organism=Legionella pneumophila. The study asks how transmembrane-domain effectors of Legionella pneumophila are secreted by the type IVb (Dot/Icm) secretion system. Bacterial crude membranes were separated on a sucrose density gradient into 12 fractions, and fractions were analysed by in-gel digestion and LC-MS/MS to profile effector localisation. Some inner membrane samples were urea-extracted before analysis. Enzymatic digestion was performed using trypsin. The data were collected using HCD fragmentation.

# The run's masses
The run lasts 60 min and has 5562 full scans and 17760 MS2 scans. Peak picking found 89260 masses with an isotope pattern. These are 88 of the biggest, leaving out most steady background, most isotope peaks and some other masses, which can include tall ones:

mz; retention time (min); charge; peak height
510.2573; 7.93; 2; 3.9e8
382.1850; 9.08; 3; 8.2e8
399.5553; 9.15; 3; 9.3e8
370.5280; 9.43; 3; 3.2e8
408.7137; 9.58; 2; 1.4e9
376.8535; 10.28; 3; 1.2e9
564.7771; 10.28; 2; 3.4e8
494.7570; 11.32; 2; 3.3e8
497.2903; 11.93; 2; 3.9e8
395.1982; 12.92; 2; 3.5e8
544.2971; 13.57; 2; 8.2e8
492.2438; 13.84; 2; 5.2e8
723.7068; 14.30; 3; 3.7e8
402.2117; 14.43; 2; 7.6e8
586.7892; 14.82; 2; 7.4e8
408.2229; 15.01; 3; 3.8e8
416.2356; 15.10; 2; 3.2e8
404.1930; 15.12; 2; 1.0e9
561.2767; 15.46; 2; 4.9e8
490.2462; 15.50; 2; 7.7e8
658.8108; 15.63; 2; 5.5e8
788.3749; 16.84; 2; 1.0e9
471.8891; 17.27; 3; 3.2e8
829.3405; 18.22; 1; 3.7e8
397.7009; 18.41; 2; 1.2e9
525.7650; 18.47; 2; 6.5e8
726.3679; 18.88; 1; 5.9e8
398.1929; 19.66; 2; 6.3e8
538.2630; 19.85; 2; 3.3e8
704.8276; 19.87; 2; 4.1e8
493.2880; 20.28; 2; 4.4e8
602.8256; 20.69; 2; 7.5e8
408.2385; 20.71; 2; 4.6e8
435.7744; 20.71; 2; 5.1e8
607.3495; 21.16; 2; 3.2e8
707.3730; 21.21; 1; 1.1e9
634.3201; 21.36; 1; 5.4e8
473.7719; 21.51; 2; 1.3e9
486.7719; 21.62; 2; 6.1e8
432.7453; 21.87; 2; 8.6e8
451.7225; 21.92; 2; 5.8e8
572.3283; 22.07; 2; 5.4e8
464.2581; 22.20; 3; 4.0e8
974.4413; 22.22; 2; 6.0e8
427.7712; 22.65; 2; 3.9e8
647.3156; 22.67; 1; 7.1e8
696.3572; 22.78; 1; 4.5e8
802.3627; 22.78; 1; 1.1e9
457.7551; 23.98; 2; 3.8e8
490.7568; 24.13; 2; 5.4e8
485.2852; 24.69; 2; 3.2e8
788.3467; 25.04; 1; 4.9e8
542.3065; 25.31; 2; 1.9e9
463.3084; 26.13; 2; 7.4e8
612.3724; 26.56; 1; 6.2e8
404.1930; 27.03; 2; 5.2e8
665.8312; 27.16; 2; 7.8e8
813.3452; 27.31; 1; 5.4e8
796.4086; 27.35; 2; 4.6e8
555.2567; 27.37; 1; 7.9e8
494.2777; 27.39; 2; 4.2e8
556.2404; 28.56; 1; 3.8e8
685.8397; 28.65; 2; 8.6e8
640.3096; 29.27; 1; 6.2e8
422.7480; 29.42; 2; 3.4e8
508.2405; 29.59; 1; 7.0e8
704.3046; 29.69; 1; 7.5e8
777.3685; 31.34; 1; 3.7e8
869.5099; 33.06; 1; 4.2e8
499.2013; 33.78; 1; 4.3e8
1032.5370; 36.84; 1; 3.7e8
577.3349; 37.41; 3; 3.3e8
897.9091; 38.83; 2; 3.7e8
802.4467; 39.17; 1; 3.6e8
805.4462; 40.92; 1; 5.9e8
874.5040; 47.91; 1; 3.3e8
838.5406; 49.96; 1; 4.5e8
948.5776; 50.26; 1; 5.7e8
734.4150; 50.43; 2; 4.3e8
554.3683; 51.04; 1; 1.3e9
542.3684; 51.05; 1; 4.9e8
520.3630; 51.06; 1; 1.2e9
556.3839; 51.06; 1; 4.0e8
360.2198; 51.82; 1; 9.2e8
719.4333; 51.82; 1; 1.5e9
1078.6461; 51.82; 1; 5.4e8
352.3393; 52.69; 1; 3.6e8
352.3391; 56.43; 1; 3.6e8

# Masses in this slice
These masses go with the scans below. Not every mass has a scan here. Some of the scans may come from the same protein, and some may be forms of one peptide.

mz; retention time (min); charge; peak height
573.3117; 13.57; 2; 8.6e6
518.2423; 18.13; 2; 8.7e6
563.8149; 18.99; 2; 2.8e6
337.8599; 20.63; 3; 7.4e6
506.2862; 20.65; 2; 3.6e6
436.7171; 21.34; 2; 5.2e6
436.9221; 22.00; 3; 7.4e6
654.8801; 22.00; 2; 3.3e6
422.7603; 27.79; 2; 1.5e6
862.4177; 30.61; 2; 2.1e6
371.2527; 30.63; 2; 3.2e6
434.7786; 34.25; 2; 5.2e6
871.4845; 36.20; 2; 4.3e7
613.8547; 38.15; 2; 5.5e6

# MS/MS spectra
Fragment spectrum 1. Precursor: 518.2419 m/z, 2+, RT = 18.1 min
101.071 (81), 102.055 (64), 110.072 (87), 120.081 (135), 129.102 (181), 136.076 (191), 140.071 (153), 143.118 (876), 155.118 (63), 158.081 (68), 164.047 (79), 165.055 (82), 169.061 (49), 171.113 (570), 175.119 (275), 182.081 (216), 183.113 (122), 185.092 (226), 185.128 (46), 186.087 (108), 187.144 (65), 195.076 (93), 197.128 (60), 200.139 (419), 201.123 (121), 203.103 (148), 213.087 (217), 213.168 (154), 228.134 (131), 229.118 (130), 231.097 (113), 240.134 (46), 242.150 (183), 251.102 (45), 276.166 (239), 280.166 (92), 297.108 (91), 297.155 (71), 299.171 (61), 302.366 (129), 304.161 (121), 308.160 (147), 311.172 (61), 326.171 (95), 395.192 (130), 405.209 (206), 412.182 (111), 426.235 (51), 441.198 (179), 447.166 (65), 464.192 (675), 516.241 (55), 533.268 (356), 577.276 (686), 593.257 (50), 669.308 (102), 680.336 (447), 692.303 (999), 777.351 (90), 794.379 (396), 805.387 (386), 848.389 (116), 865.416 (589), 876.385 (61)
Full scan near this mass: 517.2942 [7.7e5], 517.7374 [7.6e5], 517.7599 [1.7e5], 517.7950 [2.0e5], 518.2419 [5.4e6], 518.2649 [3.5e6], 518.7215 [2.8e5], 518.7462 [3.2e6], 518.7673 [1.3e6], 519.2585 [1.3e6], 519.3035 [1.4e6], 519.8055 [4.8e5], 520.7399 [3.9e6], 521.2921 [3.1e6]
Sequence: ETLDIC(+57.02)ER (0.99)
Fragment annotation:
  102.055 a1
  175.119 y1
  203.103 a2
  213.087 b2-H2O
  231.097 b2
  304.161 y2
  326.171 b3-H2O
  441.198 b4-H2O
  447.166 y3-NH3
  464.192 y3
  577.276 y4
  692.303 y5
  805.387 y6

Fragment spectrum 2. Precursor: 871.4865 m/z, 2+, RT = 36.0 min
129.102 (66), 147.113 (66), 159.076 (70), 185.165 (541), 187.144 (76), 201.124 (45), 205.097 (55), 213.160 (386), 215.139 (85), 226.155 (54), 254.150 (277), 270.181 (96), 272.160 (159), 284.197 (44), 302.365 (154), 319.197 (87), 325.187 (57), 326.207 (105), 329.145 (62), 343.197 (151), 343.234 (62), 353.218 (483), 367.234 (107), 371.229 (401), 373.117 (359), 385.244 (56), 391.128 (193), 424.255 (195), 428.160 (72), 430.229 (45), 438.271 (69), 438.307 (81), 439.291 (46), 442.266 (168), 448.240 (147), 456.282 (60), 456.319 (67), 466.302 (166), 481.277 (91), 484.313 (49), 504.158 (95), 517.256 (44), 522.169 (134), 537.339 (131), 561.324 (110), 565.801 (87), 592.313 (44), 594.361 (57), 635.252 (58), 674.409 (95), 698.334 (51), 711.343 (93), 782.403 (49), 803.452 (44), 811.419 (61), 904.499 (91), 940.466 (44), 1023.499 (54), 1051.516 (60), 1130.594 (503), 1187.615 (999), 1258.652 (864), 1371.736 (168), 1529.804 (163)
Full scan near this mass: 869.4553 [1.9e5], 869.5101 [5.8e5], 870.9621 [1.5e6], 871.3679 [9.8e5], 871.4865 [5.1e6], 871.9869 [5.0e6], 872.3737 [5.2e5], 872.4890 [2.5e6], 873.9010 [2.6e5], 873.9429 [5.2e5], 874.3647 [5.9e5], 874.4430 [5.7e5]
Sequence: no confident match

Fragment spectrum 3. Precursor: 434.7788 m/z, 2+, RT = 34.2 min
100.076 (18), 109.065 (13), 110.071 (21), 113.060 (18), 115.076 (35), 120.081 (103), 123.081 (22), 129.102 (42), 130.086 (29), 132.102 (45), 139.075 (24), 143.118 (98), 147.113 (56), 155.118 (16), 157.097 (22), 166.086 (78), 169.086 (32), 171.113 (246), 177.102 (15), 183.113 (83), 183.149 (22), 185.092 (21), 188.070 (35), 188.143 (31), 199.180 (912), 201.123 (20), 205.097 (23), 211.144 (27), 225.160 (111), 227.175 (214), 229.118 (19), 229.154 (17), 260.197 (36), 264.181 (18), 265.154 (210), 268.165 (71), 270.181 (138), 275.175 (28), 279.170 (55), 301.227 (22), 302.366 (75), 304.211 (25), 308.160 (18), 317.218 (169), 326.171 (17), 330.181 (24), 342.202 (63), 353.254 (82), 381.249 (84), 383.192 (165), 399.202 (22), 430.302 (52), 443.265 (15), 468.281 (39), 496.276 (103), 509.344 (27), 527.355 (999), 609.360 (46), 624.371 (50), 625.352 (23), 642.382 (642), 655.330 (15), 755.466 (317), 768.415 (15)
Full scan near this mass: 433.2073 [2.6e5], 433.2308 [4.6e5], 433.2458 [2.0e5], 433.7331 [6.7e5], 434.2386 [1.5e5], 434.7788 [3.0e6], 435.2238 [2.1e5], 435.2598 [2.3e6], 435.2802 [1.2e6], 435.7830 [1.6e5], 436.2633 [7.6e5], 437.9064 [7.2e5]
Sequence: LLDPLGIK (0.99)
Fragment annotation:
  129.102 y1-H2O
  130.086 y1-NH3
  143.118 internal LG-CO
  147.113 y1
  171.113 internal LG
  183.149 internal PL-CO
  199.180 a2
  201.123 internal LD-CO
  211.144 internal PL
  227.175 b2
  229.118 internal LD
  260.197 y2
  264.181 y5^2
  268.165 internal PLG
  317.218 y3
  326.171 internal LDP
  342.202 b3
  381.249 internal PLGI
  383.192 internal DPLG
  430.302 y4
  527.355 y5
  609.360 b6
  624.371 y6-H2O
  625.352 y6-NH3
  642.382 y6
  755.466 y7

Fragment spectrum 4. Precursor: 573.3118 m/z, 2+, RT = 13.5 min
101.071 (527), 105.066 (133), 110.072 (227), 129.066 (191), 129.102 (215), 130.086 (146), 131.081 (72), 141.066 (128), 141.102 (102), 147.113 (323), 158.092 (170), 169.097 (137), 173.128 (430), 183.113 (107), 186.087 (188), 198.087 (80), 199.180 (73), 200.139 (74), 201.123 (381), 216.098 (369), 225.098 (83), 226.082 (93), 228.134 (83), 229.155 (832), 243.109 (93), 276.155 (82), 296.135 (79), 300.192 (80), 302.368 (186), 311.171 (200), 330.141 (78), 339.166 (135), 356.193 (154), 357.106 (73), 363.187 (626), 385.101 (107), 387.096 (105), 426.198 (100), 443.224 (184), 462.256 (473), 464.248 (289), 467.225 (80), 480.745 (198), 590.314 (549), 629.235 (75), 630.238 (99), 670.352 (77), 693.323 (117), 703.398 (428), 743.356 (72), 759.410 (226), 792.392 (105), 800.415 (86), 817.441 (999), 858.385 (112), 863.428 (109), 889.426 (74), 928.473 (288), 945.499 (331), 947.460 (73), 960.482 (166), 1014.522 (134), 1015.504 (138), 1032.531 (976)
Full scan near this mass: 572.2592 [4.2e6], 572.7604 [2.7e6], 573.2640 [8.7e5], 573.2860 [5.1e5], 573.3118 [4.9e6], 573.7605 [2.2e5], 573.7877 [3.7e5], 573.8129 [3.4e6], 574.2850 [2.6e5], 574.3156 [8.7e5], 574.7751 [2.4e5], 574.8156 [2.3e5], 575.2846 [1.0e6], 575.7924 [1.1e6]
Sequence: ISQNIQVSEK (0.99)
Fragment annotation:
  101.071 imm(Q)
  129.102 y1-H2O
  130.086 y1-NH3
  147.113 y1
  173.128 a2
  183.113 b2-H2O
  198.087 internal SQ-H2O
  200.139 internal NI-CO
  201.123 b2
  216.098 internal SQ
  228.134 internal NI
  243.109 internal QN
  276.155 y2
  311.171 b3-H2O
  330.141 internal SQN
  356.193 internal QNI
  363.187 y3
  426.198 b4-NH3
  443.224 b4
  462.256 y4
  464.248 y8-H2O^2
  590.314 y5
  703.398 y6
  800.415 y7-NH3
  817.441 y7
  928.473 y8-NH3
  945.499 y8
  1014.522 y9-H2O
  1015.504 y9-NH3
  1032.531 y9

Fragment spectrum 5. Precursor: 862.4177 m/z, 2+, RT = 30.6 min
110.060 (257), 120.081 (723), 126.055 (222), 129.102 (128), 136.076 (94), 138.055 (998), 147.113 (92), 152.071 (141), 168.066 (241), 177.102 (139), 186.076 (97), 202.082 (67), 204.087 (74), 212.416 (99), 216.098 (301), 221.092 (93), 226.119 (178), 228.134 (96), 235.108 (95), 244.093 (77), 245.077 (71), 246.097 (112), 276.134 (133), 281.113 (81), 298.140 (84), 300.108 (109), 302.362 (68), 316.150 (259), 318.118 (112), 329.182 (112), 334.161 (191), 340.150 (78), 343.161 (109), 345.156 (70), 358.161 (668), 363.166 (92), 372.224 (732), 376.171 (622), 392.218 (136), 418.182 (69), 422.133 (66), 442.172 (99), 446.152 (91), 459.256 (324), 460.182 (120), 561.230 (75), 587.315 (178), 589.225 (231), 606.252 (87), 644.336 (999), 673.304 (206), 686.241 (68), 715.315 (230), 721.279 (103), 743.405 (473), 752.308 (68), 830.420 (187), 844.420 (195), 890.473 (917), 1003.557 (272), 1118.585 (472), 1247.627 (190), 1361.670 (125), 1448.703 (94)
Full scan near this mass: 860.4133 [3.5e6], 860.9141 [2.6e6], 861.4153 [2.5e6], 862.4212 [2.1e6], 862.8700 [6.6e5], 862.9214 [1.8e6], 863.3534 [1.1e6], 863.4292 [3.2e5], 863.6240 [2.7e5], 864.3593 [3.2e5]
Sequence: AGFSNEDIFVGGASPQK (0.99)
Fragment annotation:
  120.081 imm(F)
  129.102 y1-H2O
  147.113 y1
  202.082 internal SN
  216.098 internal GAS
  226.119 internal PQ
  235.108 internal FS
  244.093 internal NE
  245.077 internal ED
  276.134 b3
  340.150 internal EDI-H2O
  345.156 b4-H2O
  358.161 internal EDI
  363.166 b4
  372.224 y3
  446.152 internal SNED
  459.256 y4
  460.182 b5-NH3
  587.315 y6
  589.225 b6-NH3
  606.252 b6
  644.336 y7
  721.279 b7
  743.405 y8
  890.473 y9
  1003.557 y10
  1118.585 y11
  1247.627 y12
  1361.670 y13
  1448.703 y14

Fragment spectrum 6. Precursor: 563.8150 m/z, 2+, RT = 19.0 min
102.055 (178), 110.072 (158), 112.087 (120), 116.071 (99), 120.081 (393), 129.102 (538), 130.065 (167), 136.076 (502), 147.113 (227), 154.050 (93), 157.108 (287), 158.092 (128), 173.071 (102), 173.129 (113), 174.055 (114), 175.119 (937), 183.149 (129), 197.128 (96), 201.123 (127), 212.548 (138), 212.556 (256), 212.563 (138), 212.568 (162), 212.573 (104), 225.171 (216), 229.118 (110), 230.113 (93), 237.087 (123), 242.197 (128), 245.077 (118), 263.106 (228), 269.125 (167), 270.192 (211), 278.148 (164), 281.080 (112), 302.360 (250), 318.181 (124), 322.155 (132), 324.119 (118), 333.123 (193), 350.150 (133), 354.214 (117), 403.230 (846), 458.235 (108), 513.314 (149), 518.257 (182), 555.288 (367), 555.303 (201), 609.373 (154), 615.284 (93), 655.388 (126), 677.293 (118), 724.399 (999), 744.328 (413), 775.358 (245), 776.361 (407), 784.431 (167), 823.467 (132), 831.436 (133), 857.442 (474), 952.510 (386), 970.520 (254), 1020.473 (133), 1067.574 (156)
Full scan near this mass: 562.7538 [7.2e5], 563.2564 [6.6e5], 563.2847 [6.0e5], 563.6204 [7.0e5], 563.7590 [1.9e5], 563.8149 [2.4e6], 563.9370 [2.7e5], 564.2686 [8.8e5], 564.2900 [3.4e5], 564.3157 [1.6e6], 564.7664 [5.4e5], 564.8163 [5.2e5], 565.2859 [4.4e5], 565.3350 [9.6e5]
Sequence: RIPLEDVQ(+0.98)R (0.99)
Fragment annotation:
  102.055 imm(E)
  112.087 imm(R-NH3)
  157.108 y1-H2O
  158.092 y1-NH3
  175.119 y1
  242.197 a2
  270.192 b2
  403.230 y3
  518.257 y4
  555.303 p-NH3^2
  609.373 b5
  724.399 b6
  823.467 b7
  857.442 y7
  952.510 b8
  970.520 y8

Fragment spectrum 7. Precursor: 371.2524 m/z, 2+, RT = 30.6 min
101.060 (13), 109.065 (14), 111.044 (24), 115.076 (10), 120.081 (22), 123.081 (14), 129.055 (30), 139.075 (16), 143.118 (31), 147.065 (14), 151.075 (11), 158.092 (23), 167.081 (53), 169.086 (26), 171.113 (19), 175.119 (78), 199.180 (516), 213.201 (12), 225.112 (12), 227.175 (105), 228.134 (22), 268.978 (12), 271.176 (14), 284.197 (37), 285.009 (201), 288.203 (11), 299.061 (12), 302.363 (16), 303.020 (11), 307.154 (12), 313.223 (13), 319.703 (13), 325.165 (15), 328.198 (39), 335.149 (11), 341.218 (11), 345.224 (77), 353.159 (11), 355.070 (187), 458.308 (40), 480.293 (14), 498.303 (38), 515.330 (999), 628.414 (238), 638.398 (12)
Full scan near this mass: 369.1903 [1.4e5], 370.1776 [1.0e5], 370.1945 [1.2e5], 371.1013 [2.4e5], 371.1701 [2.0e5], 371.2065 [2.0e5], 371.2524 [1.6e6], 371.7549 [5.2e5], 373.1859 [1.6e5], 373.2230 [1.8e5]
Sequence: LLGIGLR (0.95); LIGIGLR (0.05)
Fragment annotation for the leading candidate:
  143.118 internal LG-CO
  158.092 y1-NH3
  171.113 internal LG
  175.119 y1
  199.180 a2
  227.175 b2
  228.134 internal GIG
  271.176 y2-NH3
  284.197 b3
  288.203 y2
  328.198 y3-NH3
  341.218 internal LGIG
  345.224 y3
  458.308 y4
  498.303 y5-NH3
  515.330 y5
  628.414 y6

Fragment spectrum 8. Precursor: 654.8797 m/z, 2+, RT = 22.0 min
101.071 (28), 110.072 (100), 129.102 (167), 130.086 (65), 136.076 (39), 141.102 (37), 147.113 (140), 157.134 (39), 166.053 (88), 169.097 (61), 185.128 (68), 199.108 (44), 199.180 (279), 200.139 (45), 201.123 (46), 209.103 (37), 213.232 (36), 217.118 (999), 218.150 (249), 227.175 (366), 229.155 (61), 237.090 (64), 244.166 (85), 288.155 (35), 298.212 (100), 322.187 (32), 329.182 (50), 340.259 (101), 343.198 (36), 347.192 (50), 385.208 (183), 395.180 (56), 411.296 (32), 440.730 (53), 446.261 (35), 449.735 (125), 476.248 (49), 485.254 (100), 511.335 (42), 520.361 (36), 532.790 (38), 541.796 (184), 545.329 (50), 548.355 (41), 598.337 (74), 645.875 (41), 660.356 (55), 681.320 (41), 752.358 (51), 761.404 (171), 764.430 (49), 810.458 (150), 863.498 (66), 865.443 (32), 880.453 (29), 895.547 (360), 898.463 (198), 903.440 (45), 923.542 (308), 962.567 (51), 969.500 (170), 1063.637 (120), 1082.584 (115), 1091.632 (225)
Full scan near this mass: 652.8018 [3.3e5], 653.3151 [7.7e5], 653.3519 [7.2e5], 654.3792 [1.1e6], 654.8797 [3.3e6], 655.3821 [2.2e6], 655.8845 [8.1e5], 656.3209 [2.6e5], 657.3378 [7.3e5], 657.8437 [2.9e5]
Sequence: LLLAHTDVVEAK (0.99)
Fragment annotation:
  110.072 imm(H)
  129.102 y1-H2O
  130.086 y1-NH3
  147.113 y1
  157.134 internal LA-CO
  185.128 internal LA
  199.180 a2
  200.139 y2-H2O
  201.123 y2-NH3
  209.103 internal AH
  218.150 y2
  227.175 b2
  298.212 internal LLA
  322.187 internal LAH
  329.182 y3-H2O
  340.259 b3
  347.192 y3
  411.296 b4
  440.730 y8-H2O^2
  446.261 y4
  449.735 y8^2
  476.248 y9-H2O^2
  485.254 y9^2
  520.361 a5
  532.790 y10-H2O^2
  541.796 y10^2
  545.329 y5
  548.355 b5
  598.337 y11^2
  645.875 p-H2O^2
  660.356 y6
  761.404 y7
  764.430 b7
  863.498 b8
  880.453 y8-H2O
  898.463 y8
  962.567 b9
  969.500 y9
  1082.584 y10

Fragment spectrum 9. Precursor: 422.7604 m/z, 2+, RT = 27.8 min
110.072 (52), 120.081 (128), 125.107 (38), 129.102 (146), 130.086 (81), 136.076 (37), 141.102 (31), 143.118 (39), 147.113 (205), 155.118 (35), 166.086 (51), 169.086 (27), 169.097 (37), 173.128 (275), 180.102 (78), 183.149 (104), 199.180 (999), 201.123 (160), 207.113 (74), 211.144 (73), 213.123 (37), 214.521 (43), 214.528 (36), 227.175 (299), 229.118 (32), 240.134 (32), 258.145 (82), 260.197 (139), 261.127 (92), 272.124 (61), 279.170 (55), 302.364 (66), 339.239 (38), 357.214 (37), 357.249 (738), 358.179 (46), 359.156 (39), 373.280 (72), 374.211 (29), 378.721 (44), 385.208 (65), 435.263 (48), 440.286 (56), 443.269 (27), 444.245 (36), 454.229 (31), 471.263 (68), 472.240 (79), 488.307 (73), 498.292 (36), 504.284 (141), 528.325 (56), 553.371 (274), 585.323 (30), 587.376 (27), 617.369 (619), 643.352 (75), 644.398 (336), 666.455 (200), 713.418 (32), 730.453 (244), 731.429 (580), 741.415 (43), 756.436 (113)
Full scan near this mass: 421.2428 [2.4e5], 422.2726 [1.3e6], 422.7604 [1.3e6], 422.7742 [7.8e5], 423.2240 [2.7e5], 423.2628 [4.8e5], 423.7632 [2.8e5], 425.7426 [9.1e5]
Sequence: LSGVDLLK (0.99)
Fragment annotation:
  129.102 y1-H2O
  130.086 y1-NH3
  147.113 y1
  173.128 a2
  201.123 b2
  240.134 b3-H2O
  258.145 b3
  260.197 y2
  272.124 internal GVD
  357.214 b4
  359.156 internal SGVD
  373.280 y3
  385.208 internal GVDL
  444.245 a5
  454.229 b5-H2O
  472.240 b5
  488.307 y4
  585.323 b6
  587.376 y5
  644.398 y6
  713.418 y7-H2O
  731.429 y7

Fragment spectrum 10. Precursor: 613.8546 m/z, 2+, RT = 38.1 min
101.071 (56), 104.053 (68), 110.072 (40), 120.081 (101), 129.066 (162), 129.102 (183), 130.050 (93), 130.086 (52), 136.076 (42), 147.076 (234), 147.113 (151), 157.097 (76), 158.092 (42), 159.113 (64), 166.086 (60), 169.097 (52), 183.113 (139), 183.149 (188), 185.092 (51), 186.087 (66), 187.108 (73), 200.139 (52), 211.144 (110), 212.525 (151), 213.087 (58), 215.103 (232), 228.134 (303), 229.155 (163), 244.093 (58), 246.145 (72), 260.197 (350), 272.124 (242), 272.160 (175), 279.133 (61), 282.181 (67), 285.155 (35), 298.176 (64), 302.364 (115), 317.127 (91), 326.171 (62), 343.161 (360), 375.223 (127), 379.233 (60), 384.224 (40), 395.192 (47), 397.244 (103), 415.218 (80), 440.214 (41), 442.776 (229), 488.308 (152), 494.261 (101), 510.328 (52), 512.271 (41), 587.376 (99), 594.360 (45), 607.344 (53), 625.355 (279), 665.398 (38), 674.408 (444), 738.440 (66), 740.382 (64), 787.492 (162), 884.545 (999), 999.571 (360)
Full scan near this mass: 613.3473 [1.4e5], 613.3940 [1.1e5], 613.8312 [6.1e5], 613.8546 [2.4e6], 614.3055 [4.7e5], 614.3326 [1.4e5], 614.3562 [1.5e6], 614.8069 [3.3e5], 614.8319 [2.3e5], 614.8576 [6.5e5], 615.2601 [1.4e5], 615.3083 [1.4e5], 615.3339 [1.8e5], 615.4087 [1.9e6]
Sequence: AGVDPISVIDIK (0.99)
Fragment annotation:
  101.071 a2
  129.066 b2
  129.102 y1-H2O
  130.086 y1-NH3
  147.113 y1
  157.097 internal GV
  159.113 internal SV-CO
  169.097 internal SV-H2O
  183.149 internal PI-CO
  185.092 internal DP-CO
  187.108 internal SV
  200.139 a3
  211.144 internal PI
  213.087 internal DP
  215.103 internal VD
  228.134 b3
  260.197 y2
  272.124 internal GVD
  298.176 internal PIS
  326.171 internal DPI
  343.161 b4
  375.223 y3
  397.244 internal PISV
  415.218 internal SVID
  440.214 b5
  442.776 y8^2
  488.308 y4
  510.328 internal PISVI
  587.376 y5
  625.355 internal PISVID
  674.408 y6
  787.492 y7
  884.545 y8
  999.571 y9

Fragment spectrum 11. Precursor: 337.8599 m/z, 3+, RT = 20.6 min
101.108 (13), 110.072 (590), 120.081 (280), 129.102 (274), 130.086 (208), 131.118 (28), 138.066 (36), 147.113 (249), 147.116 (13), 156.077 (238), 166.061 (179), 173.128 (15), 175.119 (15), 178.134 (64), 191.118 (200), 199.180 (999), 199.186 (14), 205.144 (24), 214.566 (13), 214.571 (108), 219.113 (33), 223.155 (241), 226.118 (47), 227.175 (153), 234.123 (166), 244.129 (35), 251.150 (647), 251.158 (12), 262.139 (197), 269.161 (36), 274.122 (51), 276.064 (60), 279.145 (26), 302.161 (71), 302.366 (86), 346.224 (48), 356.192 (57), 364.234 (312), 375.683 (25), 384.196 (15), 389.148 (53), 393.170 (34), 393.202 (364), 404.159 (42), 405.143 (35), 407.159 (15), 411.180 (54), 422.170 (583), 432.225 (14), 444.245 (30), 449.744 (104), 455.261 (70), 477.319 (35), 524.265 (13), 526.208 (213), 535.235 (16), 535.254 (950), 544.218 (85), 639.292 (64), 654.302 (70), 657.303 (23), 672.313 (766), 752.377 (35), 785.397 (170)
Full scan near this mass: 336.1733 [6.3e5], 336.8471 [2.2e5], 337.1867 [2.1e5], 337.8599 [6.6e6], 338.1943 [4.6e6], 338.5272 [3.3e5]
Sequence: IILHLC(+57.02)DK (0.99)
Fragment annotation:
  101.108 imm(K)
  110.072 imm(H)
  129.102 y1-H2O
  130.086 y1-NH3
  147.113 y1
  199.180 a2
  223.155 internal LH-CO
  227.175 b2
  244.129 y2-H2O
  251.150 internal LH
  262.139 y2
  274.122 internal LC(+57.02)
  276.064 internal C(+57.02)D
  364.234 internal ILH
  384.196 y6-H2O^2
  389.148 internal LC(+57.02)D
  393.202 y6^2
  404.159 y3-H2O
  405.143 y3-NH3
  411.180 internal HLC(+57.02)
  422.170 y3
  449.744 y7^2
  477.319 b4
  524.265 internal LHLC(+57.02)
  526.208 internal HLC(+57.02)D
  535.254 y4
  654.302 y5-H2O
  672.313 y5
  785.397 y6

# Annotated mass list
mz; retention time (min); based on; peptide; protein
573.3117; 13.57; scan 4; ISQNIQVSEK; M20/M25/M40 family metallo-hydrolase (A0AAN5Q2Y2)
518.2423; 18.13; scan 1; ETLDIC(+57.02)ER; lptB
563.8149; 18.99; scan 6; RIPLEDVQ(+0.98)R; S41 family peptidase (A0A130SFW9)
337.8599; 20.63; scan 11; IILHLC(+57.02)DK; lptB
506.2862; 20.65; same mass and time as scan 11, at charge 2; IILHLC(+57.02)DK; lptB
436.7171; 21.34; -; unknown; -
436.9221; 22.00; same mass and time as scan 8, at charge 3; LLLAHTDVVEAK; M20/M25/M40 family metallo-hydrolase (A0AAN5Q2Y2)
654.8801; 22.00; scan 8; LLLAHTDVVEAK; M20/M25/M40 family metallo-hydrolase (A0AAN5Q2Y2)
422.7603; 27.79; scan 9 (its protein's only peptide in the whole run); LSGVDLLK; SseB family protein (A0AAN5PHK9) (rests on one peptide)
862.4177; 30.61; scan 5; AGFSNEDIFVGGASPQK; M20/M25/M40 family metallo-hydrolase (A0AAN5Q2Y2)
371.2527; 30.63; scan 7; LLGIGLR; Cobalt/zinc/cadmium efflux RND transporter, outer membrane protein (Q5ZWS9)
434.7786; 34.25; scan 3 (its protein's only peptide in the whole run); LLDPLGIK; Uncharacterized protein (A0AAN5T179) (rests on one peptide)
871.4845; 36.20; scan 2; unknown; -
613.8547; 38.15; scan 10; AGVDPISVIDIK; lptB

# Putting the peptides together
- Scans 1, 10 and 11: 3 peptides of Lipopolysaccharide export system ATP-binding protein LptB (lptB, A0A2S6F1Q8). These scans cover residues 166-177, 179-186 and 199-206 of its 241 residues.
- Scans 4, 5 and 8: 3 peptides of M20/M25/M40 family metallo-hydrolase (JBK99_12255, A0AAN5Q2Y2). These scans cover residues 75-91, 108-119 and 218-227 of its 475 residues.